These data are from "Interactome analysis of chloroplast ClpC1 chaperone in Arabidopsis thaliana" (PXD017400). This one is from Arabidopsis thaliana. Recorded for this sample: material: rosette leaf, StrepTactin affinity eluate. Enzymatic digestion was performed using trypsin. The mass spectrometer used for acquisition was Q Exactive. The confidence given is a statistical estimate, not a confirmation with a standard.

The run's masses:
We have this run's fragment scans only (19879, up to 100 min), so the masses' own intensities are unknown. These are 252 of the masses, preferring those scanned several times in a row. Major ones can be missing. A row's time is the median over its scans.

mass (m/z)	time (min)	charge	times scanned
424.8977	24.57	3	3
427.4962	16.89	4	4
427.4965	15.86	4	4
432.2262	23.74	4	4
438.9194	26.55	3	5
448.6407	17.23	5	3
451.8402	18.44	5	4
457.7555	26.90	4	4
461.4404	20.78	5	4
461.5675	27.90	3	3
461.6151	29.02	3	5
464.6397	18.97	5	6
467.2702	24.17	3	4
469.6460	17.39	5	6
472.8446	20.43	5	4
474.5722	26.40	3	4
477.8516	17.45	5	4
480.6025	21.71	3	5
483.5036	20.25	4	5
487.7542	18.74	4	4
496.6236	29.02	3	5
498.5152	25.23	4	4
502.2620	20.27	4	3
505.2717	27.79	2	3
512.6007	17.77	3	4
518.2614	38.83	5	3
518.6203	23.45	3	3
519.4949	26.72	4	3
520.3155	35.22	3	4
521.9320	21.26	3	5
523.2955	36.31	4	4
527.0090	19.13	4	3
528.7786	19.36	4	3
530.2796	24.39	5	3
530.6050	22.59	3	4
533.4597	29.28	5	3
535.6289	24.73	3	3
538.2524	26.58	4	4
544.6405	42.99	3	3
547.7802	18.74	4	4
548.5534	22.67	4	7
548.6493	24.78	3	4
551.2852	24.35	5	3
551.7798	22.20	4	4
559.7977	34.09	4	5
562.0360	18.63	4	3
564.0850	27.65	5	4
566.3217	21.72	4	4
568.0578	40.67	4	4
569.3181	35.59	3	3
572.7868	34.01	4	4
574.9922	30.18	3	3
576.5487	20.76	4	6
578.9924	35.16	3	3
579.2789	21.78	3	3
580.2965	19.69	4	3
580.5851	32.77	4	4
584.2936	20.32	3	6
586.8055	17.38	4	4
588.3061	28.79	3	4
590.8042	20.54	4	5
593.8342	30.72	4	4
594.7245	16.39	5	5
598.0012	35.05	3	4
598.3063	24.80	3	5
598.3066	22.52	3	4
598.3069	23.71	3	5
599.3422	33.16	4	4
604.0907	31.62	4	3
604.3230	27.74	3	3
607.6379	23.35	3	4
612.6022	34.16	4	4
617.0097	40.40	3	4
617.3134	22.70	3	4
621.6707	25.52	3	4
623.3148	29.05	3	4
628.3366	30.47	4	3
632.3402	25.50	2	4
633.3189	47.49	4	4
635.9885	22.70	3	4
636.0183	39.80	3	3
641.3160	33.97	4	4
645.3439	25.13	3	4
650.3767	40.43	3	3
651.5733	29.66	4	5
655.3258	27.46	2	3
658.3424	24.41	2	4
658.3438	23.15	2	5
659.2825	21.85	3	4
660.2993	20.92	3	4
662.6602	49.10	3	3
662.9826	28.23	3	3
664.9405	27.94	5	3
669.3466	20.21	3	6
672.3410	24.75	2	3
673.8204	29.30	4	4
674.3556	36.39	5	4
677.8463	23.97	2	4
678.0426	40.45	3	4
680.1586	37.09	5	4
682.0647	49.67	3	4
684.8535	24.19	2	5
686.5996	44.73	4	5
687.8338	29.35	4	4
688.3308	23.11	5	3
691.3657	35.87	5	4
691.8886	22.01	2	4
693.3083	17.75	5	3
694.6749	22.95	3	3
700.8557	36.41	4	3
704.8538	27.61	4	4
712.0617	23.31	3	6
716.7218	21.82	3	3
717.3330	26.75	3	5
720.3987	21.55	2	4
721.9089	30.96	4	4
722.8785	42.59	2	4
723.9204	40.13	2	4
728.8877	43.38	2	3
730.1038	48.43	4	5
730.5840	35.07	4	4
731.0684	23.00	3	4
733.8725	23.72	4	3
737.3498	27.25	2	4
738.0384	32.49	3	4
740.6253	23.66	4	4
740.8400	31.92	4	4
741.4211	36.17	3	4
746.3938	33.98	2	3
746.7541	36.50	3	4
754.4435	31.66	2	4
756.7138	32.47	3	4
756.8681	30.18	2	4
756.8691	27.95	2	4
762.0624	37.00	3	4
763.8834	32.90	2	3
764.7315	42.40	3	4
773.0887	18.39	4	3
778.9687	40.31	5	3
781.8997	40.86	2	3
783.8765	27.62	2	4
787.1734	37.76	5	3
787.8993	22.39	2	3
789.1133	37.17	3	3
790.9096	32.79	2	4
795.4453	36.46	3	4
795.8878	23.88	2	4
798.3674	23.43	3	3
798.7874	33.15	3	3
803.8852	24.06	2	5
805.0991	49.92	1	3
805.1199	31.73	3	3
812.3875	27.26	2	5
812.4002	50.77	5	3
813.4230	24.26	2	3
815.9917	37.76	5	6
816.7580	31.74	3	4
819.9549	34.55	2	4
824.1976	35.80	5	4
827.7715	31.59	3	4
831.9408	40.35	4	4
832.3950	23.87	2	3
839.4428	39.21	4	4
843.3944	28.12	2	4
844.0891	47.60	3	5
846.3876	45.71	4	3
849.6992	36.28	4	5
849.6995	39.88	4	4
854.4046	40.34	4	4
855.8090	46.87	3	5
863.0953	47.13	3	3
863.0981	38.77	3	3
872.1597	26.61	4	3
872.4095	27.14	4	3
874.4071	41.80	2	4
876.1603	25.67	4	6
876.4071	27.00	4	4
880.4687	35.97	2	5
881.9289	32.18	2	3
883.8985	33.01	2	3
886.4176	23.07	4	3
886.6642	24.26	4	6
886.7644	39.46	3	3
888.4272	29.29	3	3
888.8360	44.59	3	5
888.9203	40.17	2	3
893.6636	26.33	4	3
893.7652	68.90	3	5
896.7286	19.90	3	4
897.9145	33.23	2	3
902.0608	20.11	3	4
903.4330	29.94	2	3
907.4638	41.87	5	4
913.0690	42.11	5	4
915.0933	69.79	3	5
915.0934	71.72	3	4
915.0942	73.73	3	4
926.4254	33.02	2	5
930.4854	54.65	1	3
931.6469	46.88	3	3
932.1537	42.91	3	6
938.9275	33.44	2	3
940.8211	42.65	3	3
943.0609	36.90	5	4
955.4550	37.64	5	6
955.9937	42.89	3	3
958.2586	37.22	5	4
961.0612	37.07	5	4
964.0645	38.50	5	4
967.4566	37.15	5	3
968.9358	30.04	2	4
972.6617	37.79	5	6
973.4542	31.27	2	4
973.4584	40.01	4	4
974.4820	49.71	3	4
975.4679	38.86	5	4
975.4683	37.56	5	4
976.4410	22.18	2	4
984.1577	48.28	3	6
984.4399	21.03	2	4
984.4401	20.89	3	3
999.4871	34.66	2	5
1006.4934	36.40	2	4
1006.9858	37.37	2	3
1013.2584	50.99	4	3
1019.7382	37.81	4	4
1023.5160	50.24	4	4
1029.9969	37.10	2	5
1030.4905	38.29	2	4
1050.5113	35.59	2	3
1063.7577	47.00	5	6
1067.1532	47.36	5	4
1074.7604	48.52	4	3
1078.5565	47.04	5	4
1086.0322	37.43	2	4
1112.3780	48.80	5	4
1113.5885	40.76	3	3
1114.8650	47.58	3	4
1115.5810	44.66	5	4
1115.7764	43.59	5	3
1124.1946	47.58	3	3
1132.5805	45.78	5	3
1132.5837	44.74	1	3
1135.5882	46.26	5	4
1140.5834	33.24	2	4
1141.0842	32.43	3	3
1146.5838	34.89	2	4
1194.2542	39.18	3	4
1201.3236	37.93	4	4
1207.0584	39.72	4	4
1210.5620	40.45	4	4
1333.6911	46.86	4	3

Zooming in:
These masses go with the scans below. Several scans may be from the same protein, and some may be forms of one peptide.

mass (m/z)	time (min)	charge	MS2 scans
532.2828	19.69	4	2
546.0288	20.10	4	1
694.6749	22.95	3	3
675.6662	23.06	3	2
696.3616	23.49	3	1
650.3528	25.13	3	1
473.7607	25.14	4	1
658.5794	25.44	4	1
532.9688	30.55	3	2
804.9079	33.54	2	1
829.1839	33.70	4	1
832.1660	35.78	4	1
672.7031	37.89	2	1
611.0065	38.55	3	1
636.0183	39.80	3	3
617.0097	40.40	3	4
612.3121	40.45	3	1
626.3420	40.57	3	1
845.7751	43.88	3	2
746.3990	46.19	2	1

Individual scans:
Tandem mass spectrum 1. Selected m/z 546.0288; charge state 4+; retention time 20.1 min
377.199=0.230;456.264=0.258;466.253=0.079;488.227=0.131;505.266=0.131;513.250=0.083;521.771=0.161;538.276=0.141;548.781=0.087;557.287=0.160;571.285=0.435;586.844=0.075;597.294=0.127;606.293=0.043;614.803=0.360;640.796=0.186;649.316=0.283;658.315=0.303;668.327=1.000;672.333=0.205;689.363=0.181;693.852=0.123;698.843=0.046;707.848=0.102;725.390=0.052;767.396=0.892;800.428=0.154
Explained peaks:
- 377.199: y_3+
- 456.264: b_4+
- 488.227: y_4-NH3+
- 505.266: y_4+
- 513.250: b_9-NH3++
- 521.771: b_9++
- 548.781: b_10-NH3++
- 557.287: b_10++
- 571.285: b_5+
- 606.293: b_11-NH3++
- 614.803: b_11++
- 649.316: b_12-H2O++
- 658.315: b_12++
- 668.327: y_5+
- 672.333: b_6+
- 698.843: b_13-H2O++
- 707.848: b_13++
- 767.396: y_6+
- 800.428: b_7+
Candidates:
1) RDAIDTKNQADSVVYQTEK [firm, 99%]
Protein: Heat shock 70 kDa protein 6, chloroplastic (HSP70-6, Q9STW6) (or a close relative)

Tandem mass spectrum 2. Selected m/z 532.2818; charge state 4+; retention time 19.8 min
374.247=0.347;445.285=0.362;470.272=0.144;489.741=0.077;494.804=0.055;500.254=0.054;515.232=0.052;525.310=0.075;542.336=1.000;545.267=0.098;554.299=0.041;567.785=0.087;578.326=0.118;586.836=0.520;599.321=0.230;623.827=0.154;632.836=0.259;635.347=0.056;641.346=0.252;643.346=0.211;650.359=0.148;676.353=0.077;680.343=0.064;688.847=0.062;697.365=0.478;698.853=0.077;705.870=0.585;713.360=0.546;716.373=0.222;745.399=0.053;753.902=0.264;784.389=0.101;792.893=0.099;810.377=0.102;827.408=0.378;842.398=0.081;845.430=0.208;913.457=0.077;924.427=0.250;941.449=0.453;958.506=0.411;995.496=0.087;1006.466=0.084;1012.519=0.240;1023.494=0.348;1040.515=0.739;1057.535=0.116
Explained peaks:
- 374.247: y_3+
- 445.285: y_4+
- 470.272: b_4+
- 525.310: y_5-NH3+
- 542.336: y_5+
- 599.321: b_5+
- 632.836: b_11-NH3++
- 641.346: b_11++
- 650.359: y_11++
- 676.353: y_17+++
- 697.365: b_12-NH3++
- 698.853: y_12-NH3++
- 705.870: b_12++
- 713.360: b_6+
- 716.373: y_6+
- 784.389: b_13-NH3++
- 792.893: b_13++
- 810.377: b_7-NH3+
- 827.408: b_7+
- 845.430: y_7+
- 913.457: a_8+
- 924.427: b_8-NH3+
- 941.449: b_8+
- 958.506: y_8+
- 1012.519: a_9+
- 1023.494: b_9-NH3+
- 1040.515: b_9+
Candidates:
1) VVRDENNNVKLEC[Propionamide]PAINK [good, 90%]
Protein: Heat shock 70 kDa protein 6, chloroplastic (HSP70-6, Q9STW6)

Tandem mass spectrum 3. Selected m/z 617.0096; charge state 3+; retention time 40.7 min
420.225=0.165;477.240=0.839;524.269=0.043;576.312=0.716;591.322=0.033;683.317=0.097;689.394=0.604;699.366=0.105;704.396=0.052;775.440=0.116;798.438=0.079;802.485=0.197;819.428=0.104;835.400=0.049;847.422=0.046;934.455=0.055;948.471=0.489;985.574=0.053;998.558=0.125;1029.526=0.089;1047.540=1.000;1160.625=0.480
Explained peaks:
- 420.225: y_4+
- 477.240: y_5+
- 524.269: b_9++
- 576.312: y_6+
- 591.322: b_5+
- 689.394: y_7+
- 704.396: b_6+
- 802.485: y_8+
- 819.428: b_7+
- 948.471: b_8+
- 1029.526: b_9-H2O+
- 1047.540: b_9+
- 1160.625: b_10+
Candidates:
1) LSFKDIDEVILVGGSTR [firm, 99%]
Protein: Heat shock 70 kDa protein 6, chloroplastic (HSP70-6, Q9STW6) (or a close relative)

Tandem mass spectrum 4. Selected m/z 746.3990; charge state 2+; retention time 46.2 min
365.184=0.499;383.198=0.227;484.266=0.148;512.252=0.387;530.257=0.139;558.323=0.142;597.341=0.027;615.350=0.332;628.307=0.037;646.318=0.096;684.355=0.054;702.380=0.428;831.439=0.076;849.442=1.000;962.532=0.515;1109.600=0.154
Explained peaks: no ion series assigned
Candidates: no confident match

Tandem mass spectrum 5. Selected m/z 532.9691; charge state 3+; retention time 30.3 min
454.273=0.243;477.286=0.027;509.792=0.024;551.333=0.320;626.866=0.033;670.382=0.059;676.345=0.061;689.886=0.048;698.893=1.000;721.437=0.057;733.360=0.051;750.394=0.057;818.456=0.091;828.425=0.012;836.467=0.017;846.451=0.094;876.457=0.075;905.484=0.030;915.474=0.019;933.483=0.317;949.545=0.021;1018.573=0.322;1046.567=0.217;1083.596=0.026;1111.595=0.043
Explained peaks:
- 454.273: y_4+
- 551.333: y_5+
- 626.866: y_11++
- 670.382: y_12++
- 689.886: y_13-H2O++
- 698.893: y_13++
- 721.437: y_7+
- 818.456: y_8-H2O+
- 836.467: y_8+
- 876.457: b_8+
- 905.484: a_9+
- 915.474: b_9-H2O+
- 933.483: b_9+
- 949.545: y_9+
- 1018.573: a_10+
- 1046.567: b_10+
Candidates:
1) SIGSFRLDGIPPAPR[Methyl] [tentative, 45%]
2) SLGSFRLDGIPPAPR[Methyl] [tentative, 45%]
3) another sequence or form [speculative, 10%]
Protein: Heat shock 70 kDa protein 6, chloroplastic (HSP70-6, Q9STW6) (or a close relative)

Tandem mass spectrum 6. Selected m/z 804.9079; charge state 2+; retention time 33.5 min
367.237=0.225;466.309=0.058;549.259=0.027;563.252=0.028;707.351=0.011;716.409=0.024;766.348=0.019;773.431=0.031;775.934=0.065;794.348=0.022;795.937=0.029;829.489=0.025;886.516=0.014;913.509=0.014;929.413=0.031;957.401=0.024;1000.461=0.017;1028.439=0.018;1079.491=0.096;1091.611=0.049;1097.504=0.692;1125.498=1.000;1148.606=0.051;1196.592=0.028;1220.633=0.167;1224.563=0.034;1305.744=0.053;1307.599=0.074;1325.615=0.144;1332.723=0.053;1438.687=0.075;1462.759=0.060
Explained peaks:
- 367.237: b_4-H2O+
- 466.309: b_5-H2O+
- 563.252: y_9++
- 794.348: y_6+
- 957.401: y_7+
- 1028.439: y_8+
- 1125.498: y_9+
- 1224.563: y_10+
- 1307.599: y_11-H2O+
- 1325.615: y_11+
- 1438.687: y_12+
Candidates:
1) AVITVPAYFNDS[Formyl]QR [fair, 70%]
2) another sequence or form [speculative, 30%]
Protein: Heat shock 70 kDa protein 6, chloroplastic (HSP70-6, Q9STW6) (or a close relative), if the peptide is right

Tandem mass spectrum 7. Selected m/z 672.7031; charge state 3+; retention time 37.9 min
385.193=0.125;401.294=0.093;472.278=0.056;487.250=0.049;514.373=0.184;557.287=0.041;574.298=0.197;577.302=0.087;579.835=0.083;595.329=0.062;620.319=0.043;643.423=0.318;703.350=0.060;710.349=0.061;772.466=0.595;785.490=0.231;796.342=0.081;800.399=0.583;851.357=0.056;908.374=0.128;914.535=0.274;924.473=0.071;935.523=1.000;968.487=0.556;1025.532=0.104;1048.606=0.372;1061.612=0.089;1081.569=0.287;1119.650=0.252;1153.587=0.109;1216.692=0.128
Explained peaks:
- 401.294: y_3+
- 514.373: y_4+
- 574.298: b_5+
- 643.423: y_5+
- 772.466: y_6+
- 800.399: b_7+
- 935.523: y_7+
- 968.487: b_9+
- 1048.606: y_8+
- 1081.569: b_10+
- 1119.650: y_9+
- 1216.692: y_10+
Candidates:
1) KPNFSPEPALYEEILLR [firm, 99%]
Protein: Pentatricopeptide repeat-containing protein At3g53700, chloroplastic (MEE40, Q9LFF1)

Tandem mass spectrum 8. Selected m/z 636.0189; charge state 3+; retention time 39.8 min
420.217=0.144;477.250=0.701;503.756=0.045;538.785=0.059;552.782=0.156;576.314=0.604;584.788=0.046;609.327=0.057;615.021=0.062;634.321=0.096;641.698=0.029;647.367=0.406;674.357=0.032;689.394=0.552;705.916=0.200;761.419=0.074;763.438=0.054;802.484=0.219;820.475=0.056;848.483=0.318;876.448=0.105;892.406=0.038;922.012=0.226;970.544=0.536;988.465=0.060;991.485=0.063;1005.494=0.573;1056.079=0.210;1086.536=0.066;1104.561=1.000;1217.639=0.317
Explained peaks:
- 420.217: y_4+
- 477.250: y_5+
- 552.782: b_9++
- 576.314: y_6+
- 609.327: b_10++
- 689.394: y_7+
- 761.419: b_6+
- 802.484: y_8+
- 876.448: b_7+
- 988.465: b_8-NH3+
- 1005.494: b_8+
- 1086.536: b_9-H2O+
- 1104.561: b_9+
- 1217.639: b_10+
Candidates:
1) LSFK[Carbamidomethyl]DIDEVILVGGSTR [tentative, 45%]
2) [Carbamidomethyl]-LSFKDIDEVILVGGSTR [speculative, 15%]
3) LSFKD[Carbamidomethyl]IDEVILVGGSTR [speculative, 10%]
4) another sequence or form [speculative, 30%]
Protein: Heat shock 70 kDa protein 6, chloroplastic (HSP70-6, Q9STW6) (or a close relative), if the peptide is right

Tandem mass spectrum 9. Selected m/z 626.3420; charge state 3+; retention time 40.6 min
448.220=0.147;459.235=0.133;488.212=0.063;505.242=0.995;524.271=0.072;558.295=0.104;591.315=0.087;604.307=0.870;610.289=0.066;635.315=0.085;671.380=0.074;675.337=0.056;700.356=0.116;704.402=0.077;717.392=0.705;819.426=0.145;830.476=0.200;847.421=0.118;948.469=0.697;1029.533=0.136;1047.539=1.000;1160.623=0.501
Explained peaks:
- 448.220: y_4+
- 488.212: y_5-NH3+
- 505.242: y_5+
- 524.271: b_9++
- 591.315: b_5+
- 604.307: y_6+
- 704.402: b_6+
- 717.392: y_7+
- 819.426: b_7+
- 830.476: y_8+
- 948.469: b_8+
- 1029.533: b_9-H2O+
- 1047.539: b_9+
- 1160.623: b_10+
Candidates:
1) LSFKDIDEVILVGGS[Formyl]TR [tentative, 50%]
2) LSFKDIDEVILVGGST[Formyl]R [tentative, 40%]
3) another sequence or form [speculative, 10%]
Protein: Heat shock 70 kDa protein 6, chloroplastic (HSP70-6, Q9STW6) (or a close relative)

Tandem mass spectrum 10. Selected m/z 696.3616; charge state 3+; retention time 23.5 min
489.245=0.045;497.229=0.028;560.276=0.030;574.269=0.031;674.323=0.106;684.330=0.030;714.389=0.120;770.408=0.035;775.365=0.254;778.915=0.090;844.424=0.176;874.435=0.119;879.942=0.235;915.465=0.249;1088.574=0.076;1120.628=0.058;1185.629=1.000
Explained peaks:
- 489.245: y_4+
- 560.276: y_5+
- 674.323: y_6+
- 714.389: y_14++
- 775.365: y_7+
- 778.915: y_15++
- 844.424: y_16++
- 874.435: y_8+
- 879.942: y_17++
- 915.465: y_18++
- 1088.574: y_10+
- 1185.629: y_11+
Candidates:
1) SAVAAMEGGKPTIVTNAEGQR [firm, 99%]
Protein: Heat shock 70 kDa protein 6, chloroplastic (HSP70-6, Q9STW6) (or a close relative)

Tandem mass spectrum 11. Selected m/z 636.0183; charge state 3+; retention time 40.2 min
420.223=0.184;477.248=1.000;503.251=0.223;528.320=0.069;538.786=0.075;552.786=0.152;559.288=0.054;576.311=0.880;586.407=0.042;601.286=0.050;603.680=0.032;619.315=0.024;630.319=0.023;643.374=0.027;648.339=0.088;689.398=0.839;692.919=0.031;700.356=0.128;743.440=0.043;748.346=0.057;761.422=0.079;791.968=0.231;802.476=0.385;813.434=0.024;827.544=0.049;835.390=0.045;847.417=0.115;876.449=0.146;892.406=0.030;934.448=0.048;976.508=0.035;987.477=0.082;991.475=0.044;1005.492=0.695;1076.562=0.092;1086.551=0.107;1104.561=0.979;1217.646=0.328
Explained peaks:
- 420.223: y_4+
- 477.248: y_5+
- 503.251: b_8++
- 552.786: b_9++
- 559.288: y_6-NH3+
- 576.311: y_6+
- 648.339: b_5+
- 689.398: y_7+
- 761.422: b_6+
- 802.476: y_8+
- 876.449: b_7+
- 987.477: b_8-H2O+
- 1005.492: b_8+
- 1076.562: a_9+
- 1086.551: b_9-H2O+
- 1104.561: b_9+
- 1217.646: b_10+
Candidates:
1) LSFK[Carbamidomethyl]DIDEVILVGGSTR [tentative, 45%]
2) [Carbamidomethyl]-LSFKDIDEVILVGGSTR [speculative, 15%]
3) LSFKD[Carbamidomethyl]IDEVILVGGSTR [speculative, 10%]
4) another sequence or form [speculative, 30%]
Protein: Heat shock 70 kDa protein 6, chloroplastic (HSP70-6, Q9STW6) (or a close relative), if the peptide is right

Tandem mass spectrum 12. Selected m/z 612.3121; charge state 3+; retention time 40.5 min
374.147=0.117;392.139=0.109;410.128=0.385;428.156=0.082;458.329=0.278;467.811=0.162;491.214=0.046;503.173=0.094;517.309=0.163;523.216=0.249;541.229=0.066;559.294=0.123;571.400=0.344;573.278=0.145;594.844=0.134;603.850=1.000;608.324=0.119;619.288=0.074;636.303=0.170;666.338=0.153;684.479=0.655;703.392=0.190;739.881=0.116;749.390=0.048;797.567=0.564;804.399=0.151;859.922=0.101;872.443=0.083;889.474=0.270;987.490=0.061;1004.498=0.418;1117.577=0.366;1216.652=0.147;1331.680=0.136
Explained peaks:
- 491.214: EFDV internal
- 517.309: y_4+
- 559.294: y_8++
- 666.338: y_10++
- 703.392: y_5+
- 739.881: y_11++
- 804.399: y_12++
- 859.922: y_13-NH3++
- 872.443: y_6-NH3+
- 889.474: y_6+
- 1004.498: y_7+
- 1117.577: y_8+
- 1216.652: y_9+
- 1331.680: y_10+
Candidates:
1) VQEFDVLDWWKQNK [firm, 99%]
Protein: Zinc finger BED domain-containing protein DAYSLEEPER (HAT, Q9M2N5)

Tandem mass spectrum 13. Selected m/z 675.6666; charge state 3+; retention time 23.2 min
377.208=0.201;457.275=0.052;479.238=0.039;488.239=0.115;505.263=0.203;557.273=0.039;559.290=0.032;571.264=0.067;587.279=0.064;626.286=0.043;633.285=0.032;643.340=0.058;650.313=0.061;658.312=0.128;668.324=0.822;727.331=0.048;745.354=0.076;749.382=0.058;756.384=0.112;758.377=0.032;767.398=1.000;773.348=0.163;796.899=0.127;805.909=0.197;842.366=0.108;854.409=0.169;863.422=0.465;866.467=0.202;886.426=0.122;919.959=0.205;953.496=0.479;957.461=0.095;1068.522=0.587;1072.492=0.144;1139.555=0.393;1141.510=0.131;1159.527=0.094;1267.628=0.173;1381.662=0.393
Against scan 1, the neutral mass is about 156.11 Da lighter. Recurring here: scan 1's y_3+, y_4+, y_5+ and y_6+. Shifted by that mass, divided by the ion's charge: that scan's b_10++ to 479.238 (b_9++ here).
Explained peaks:
- 377.208: y_3+
- 479.238: b_9++
- 488.239: y_4-NH3+
- 505.263: y_4+
- 571.264: b_11-H2O++
- 650.313: y_5-H2O+
- 668.324: y_5+
- 749.382: y_6-H2O+
- 758.377: b_7+
- 767.398: y_6+
- 796.899: y_14-H2O++
- 805.909: y_14++
- 854.409: y_15-H2O++
- 863.422: y_15++
- 866.467: y_7+
- 886.426: b_8+
- 919.959: y_16++
- 953.496: y_8+
- 957.461: b_9+
- 1068.522: y_9+
- 1072.492: b_10+
- 1139.555: y_10+
- 1141.510: b_11-H2O+
- 1159.527: b_11+
- 1267.628: y_11+
- 1381.662: y_12+
Candidates:
1) DAIDTKNQADSVVYQTEK [firm, 99%]
Protein: Heat shock 70 kDa protein 6, chloroplastic (HSP70-6, Q9STW6) (or a close relative)

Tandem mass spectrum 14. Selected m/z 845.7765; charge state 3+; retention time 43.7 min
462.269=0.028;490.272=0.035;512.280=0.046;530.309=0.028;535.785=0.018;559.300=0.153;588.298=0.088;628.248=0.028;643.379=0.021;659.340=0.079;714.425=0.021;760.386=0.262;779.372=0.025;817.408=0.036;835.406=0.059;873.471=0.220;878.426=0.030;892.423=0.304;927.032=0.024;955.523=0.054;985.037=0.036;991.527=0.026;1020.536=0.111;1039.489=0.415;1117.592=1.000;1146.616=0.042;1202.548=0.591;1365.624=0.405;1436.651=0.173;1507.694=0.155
Explained peaks:
- 559.300: y_11++
- 588.298: y_6+
- 659.340: y_7+
- 760.386: y_8+
- 873.471: y_9+
- 1020.536: y_10+
- 1117.592: y_11+
Candidates:
1) IELSSLTQTNMSLPFITATADGPK [good, 90%]
Protein: Heat shock 70 kDa protein 6, chloroplastic (HSP70-6, Q9STW6) (or a close relative)
Apparently also in the isolation window: ALAAYYFGSEEAMIR (2+), giving y_7+ 835.406, y_8+ 892.423, y_9+ 1039.489, b_11+ 1202.548, y_11+ 1365.624, y_12+ 1436.651, y_13+ 1507.694

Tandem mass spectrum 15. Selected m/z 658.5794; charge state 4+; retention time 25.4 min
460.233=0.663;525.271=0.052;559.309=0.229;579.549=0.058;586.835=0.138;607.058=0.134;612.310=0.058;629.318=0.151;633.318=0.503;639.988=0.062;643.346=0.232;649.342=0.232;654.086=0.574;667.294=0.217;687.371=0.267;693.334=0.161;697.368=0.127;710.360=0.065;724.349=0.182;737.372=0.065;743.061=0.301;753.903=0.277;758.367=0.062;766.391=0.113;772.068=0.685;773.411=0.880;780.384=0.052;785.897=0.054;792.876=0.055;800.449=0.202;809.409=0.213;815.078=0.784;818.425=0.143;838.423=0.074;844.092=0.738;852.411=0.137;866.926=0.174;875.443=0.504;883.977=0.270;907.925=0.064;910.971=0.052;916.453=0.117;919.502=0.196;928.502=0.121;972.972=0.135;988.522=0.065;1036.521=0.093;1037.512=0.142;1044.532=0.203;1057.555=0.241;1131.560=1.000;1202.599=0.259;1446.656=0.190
Explained peaks:
- 460.233: y_4+
- 559.309: y_5+
- 633.318: y_21++++
- 654.086: precursor-H2O++++
- 667.294: b_11++
- 687.371: y_6+
- 697.368: y_17+++
- 743.061: y_18+++
- 772.068: y_19+++
- 800.449: y_7+
- 815.078: y_20+++
- 844.092: y_21+++
- 852.411: b_14++
- 907.925: b_15-NH3++
- 928.502: y_8+
- 972.972: b_16++
- 1036.521: y_17-H2O++
- 1057.555: y_9+
- 1446.656: b_12+
Candidates:
1) TSESHEERFTELKEQLQVPSEK [firm, 99%]
Protein: Zinc finger BED domain-containing protein DAYSLEEPER (HAT, Q9M2N5)

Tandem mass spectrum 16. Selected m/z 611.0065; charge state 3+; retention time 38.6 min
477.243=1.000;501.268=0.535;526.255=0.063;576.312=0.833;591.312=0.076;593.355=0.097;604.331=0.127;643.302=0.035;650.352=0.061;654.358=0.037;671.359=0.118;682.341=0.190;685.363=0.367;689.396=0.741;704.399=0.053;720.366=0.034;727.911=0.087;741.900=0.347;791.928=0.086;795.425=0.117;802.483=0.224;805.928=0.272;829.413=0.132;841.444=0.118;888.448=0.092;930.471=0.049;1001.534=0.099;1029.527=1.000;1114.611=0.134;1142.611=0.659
Explained peaks:
- 477.243: y_5+
- 576.312: y_6+
- 591.312: b_5+
- 689.396: y_7+
- 704.399: b_6+
- 802.483: y_8+
- 1001.534: a_9+
- 1029.527: b_9+
- 1114.611: a_10+
- 1142.611: b_10+
Candidates:
1) LSFKDID[Dehydrated]EVILVGGSTR [speculative, 25%]
2) LSFKDIDE[Dehydrated]VILVGGSTR [speculative, 10%]
3) another sequence or form [fair, 65%]
Protein: Heat shock 70 kDa protein 6, chloroplastic (HSP70-6, Q9STW6) (or a close relative), if the peptide is right

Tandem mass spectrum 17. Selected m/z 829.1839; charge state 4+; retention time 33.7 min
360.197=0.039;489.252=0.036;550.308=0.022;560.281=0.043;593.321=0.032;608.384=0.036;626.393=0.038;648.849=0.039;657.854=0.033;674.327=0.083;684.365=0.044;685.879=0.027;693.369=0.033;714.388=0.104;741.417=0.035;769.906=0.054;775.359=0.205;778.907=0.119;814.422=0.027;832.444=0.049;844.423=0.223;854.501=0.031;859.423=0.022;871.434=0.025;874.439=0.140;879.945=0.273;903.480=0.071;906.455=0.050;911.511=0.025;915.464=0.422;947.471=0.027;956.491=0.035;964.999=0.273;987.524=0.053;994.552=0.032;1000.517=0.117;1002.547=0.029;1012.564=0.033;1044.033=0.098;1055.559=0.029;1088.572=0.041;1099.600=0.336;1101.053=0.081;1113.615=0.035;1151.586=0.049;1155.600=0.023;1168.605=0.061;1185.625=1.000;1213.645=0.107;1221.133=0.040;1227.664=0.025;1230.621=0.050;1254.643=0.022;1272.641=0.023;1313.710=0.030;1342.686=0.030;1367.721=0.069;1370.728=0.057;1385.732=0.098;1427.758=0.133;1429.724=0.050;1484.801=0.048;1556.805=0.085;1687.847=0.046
Relative to scan 10, the neutral mass is about 1226.64 Da heavier. Shared peaks include that scan's y_8+, y_10+, y_11+, y_14++, y_15++, y_16++, y_17++ and y_18++.
Explained peaks:
- 360.197: y_3+
- 560.281: y_5+
- 593.321: y_11++
- 608.384: b_6-H2O+
- 626.393: b_6+
- 648.849: b_13-H2O++
- 657.854: b_13++
- 674.327: y_6+
- 684.365: b_14-H2O++
- 685.879: y_13++
- 693.369: b_14++
- 714.388: y_14++
- 741.417: b_7+
- 769.906: b_16-NH3++
- 778.907: y_15++
- 844.423: y_16++
- 854.501: b_8+
- 871.434: y_17-NH3++
- 874.439: y_8+
- 879.945: y_17++
- 906.455: y_18-H2O++
- 911.511: b_9+
- 915.464: y_18++
- 956.491: y_19-NH3++
- 964.999: y_19++
- 987.524: y_9+
- 994.552: b_10-H2O+
- 1000.517: y_20++
- 1012.564: b_10+
- 1044.033: y_21++
- 1088.572: y_10+
- 1101.053: y_22++
- 1113.615: b_11+
- 1151.586: y_23++
- 1155.600: b_24-NH3++
- 1168.605: y_11-NH3+
- 1185.625: y_11+
- 1227.664: b_12+
- 1230.621: y_25++
- 1313.710: y_12+
- 1367.721: b_14-H2O+
- 1370.728: y_13+
- 1385.732: b_14+
- 1427.758: y_14+
- 1429.724: y_29++
- 1484.801: b_15+
- 1556.805: y_15+
- 1687.847: y_16+
Candidates:
1) EKVVGIDLGTTNSAVAAMEGGKPTIVTNAEGQR [firm, 99%]
Protein: Heat shock 70 kDa protein 6, chloroplastic (HSP70-6, Q9STW6) (or a close relative)

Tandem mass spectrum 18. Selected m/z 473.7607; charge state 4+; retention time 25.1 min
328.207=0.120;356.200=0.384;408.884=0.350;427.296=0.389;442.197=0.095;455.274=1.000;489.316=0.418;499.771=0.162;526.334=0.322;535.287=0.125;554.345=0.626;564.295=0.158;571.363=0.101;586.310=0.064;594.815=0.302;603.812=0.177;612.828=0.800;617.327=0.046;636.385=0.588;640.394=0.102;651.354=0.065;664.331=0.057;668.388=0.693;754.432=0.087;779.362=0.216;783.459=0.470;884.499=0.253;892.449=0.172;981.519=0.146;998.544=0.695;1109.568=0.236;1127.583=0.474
Explained peaks:
- 328.207: a_3+
- 356.200: b_3+
- 408.884: y_10+++
- 442.197: PENT internal
- 455.274: b_4+
- 489.316: y_4+
- 499.771: y_8++
- 554.345: b_5+
- 564.295: y_9++
- 603.812: y_10-H2O++
- 612.828: y_10++
- 636.385: y_5+
- 640.394: a_6+
- 651.354: b_6-NH3+
- 668.388: b_6+
- 783.459: y_6+
- 884.499: y_7+
- 981.519: y_8-NH3+
- 998.544: y_8+
- 1109.568: b_10+
- 1127.583: y_9+
Candidates:
1) RQAVVNPENTFFSVKR [firm, 99%]
Protein: Heat shock 70 kDa protein 6, chloroplastic (HSP70-6, Q9STW6) (or a close relative)

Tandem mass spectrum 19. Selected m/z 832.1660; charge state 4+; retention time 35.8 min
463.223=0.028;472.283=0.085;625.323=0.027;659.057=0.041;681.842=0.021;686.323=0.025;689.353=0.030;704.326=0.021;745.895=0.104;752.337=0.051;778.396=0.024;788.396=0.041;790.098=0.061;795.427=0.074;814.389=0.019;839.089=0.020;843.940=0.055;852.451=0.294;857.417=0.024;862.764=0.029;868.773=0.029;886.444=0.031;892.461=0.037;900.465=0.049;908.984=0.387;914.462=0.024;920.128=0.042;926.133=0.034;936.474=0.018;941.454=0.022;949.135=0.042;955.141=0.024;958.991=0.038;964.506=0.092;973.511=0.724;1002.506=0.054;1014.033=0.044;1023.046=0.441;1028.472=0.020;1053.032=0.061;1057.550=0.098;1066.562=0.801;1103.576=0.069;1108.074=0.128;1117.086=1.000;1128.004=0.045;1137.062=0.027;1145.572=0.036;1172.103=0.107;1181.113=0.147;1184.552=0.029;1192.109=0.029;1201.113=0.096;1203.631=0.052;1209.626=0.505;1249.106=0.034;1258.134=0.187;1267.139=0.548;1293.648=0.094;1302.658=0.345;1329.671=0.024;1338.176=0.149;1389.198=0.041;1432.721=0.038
Explained peaks:
- 463.223: b_4+
- 625.323: y_10++
- 689.353: y_11++
- 704.326: b_7-H2O+
- 745.895: y_12++
- 795.427: y_13++
- 843.940: y_14-NH3++
- 852.451: y_14++
- 868.773: y_23+++
- 892.461: y_24+++
- 900.465: y_15-NH3++
- 908.984: y_15++
- 926.133: y_25+++
- 955.141: y_26+++
- 964.506: y_16-H2O++
- 973.511: y_16++
- 1014.033: y_17-H2O++
- 1023.046: y_17++
- 1057.550: y_18-H2O++
- 1066.562: y_18++
- 1108.074: y_19-H2O++
- 1117.086: y_19++
- 1172.103: y_20-H2O++
- 1181.113: y_20++
- 1201.113: y_21-NH3++
- 1209.626: y_21++
- 1258.134: y_22-H2O++
- 1267.139: y_22++
- 1293.648: y_23-H2O++
- 1302.658: y_23++
- 1329.671: y_24-NH3++
- 1338.176: y_24++
Candidates:
1) SEVFSTAADGQTSVEINVLQGEREFVRDNK [firm, 99%]
Protein: Heat shock 70 kDa protein 6, chloroplastic (HSP70-6, Q9STW6) (or a close relative)

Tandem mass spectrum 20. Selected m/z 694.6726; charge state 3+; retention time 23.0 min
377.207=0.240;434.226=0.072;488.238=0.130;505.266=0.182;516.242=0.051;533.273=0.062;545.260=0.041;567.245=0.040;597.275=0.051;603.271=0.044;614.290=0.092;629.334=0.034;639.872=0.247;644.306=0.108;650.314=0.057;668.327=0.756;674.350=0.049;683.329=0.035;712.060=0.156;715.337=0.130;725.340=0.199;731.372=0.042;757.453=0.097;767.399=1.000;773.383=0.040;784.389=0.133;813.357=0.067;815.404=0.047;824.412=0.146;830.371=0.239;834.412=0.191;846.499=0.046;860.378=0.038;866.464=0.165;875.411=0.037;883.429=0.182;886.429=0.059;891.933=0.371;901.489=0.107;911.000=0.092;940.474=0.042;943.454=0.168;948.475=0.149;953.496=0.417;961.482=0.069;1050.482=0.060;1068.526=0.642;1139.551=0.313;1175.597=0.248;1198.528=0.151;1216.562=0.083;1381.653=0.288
Compared with scan 13, this peptide measures about 57.02 Da heavier. Shared peaks include scan 13's y_4+, y_5+, y_6+, y_7+, y_8+, y_9+, y_10+ and y_12+. Shifted by that mass, divided by the ion's charge: that scan's b_7+ to 815.404, b_8+ to 943.454, b_11+ to 1216.562, y_14++ to 834.412, y_15++ to 891.933.
Explained peaks:
- 377.207: y_3+
- 488.238: y_4-NH3+
- 505.266: y_4+
- 516.242: DTK[Carbamidomethyl]N internal
- 650.314: y_5-H2O+
- 668.327: y_5+
- 683.329: b_6-H2O+
- 767.399: y_6+
- 815.404: b_7+
- 834.412: y_14++
- 866.464: y_7+
- 883.429: y_15-NH3++
- 891.933: y_15++
- 943.454: b_8+
- 948.475: y_16++
- 953.496: y_8+
- 1068.526: y_9+
- 1139.551: y_10+
- 1198.528: b_11-H2O+
- 1216.562: b_11+
- 1381.653: y_12+
Candidates:
1) DAIDTK[Carbamidomethyl]NQADSVVYQTEK [fair, 70%]
2) another sequence or form [speculative, 30%]
Protein: Heat shock 70 kDa protein 6, chloroplastic (HSP70-6, Q9STW6) (or a close relative), if the peptide is right

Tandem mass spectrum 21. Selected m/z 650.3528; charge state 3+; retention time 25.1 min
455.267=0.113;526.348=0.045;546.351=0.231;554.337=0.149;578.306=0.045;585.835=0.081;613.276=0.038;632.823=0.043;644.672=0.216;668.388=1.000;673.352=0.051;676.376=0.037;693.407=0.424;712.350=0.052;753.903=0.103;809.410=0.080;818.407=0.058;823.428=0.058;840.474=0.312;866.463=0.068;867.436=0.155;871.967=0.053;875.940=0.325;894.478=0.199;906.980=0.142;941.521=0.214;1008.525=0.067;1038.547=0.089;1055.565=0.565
Explained peaks:
- 455.267: b_4+
- 526.348: a_5+
- 554.337: b_5+
- 632.823: y_10-NH3++
- 644.672: precursor-NH3+++
- 668.388: b_6+
- 676.376: y_5-NH3+
- 693.407: y_5+
- 840.474: y_6+
- 894.478: b_8+
- 941.521: y_7+
- 1008.525: b_9+
- 1038.547: y_8-NH3+
- 1055.565: y_8+
Candidates:
1) RQAVVNPENTFFSVK[Carbamidomethyl]R [speculative, 35%]
2) another sequence or form [fair, 65%]
Protein: Heat shock 70 kDa protein 6, chloroplastic (HSP70-6, Q9STW6) (or a close relative), if the peptide is right

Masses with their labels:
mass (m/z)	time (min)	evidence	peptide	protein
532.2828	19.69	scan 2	VVRDENNNVKLEC[Propionamide]PAINK	HSP70-6
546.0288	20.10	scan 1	RDAIDTKNQADSVVYQTEK	HSP70-6 (or a close relative)
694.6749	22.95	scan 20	DAIDTK[Carbamidomethyl]NQADSVVYQTEK (uncertain)	HSP70-6 (or a close relative), if the peptide is right
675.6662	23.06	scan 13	DAIDTKNQADSVVYQTEK	HSP70-6 (or a close relative)
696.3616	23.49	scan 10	SAVAAMEGGKPTIVTNAEGQR	HSP70-6 (or a close relative)
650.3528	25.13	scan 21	RQAVVNPENTFFSVK[Carbamidomethyl]R (only a guess)	HSP70-6 (or a close relative), if the peptide is right
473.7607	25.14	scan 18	RQAVVNPENTFFSVKR	HSP70-6 (or a close relative)
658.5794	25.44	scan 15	TSESHEERFTELKEQLQVPSEK	HAT
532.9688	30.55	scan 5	SIGSFRLDGIPPAPR[Methyl] (I or L uncertain)	HSP70-6 (or a close relative)
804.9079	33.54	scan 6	AVITVPAYFNDS[Formyl]QR (uncertain)	HSP70-6 (or a close relative), if the peptide is right
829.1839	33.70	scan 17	EKVVGIDLGTTNSAVAAMEGGKPTIVTNAEGQR	HSP70-6 (or a close relative)
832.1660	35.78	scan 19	SEVFSTAADGQTSVEINVLQGEREFVRDNK	HSP70-6 (or a close relative)
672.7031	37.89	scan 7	KPNFSPEPALYEEILLR	MEE40
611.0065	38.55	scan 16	LSFKDID[Dehydrated]EVILVGGSTR (only a guess)	HSP70-6 (or a close relative), if the peptide is right
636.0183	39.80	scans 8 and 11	LSFK[Carbamidomethyl]DIDEVILVGGSTR (only a guess)	HSP70-6 (or a close relative), if the peptide is right
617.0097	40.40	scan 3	LSFKDIDEVILVGGSTR	HSP70-6 (or a close relative)
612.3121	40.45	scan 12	VQEFDVLDWWKQNK	HAT
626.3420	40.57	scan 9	LSFKDIDEVILVGGS[Formyl]TR (site uncertain)	HSP70-6 (or a close relative)
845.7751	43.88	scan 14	IELSSLTQTNMSLPFITATADGPK	HSP70-6 (or a close relative)
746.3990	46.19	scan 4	not assigned	-

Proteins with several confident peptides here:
- Scans 1, 2, 3, 5, 9, 10, 13, 14, 17, 18 and 19: 10 peptides of Heat shock 70 kDa protein 6, chloroplastic (HSP70-6, Q9STW6). These scans cover residues 78-110, 132-147, 167-184, 342-365, 400-416, 494-538 and 601-619 of its 718 residues. 9 of the peptides could also come from a close relative. Scans 6, 8, 11, 16, 20 and 21 may belong here too.
- Scans 12 and 15: 2 peptides of Zinc finger BED domain-containing protein DAYSLEEPER (HAT, Q9M2N5). These scans cover residues 368-389 and 605-618 of its 696 residues.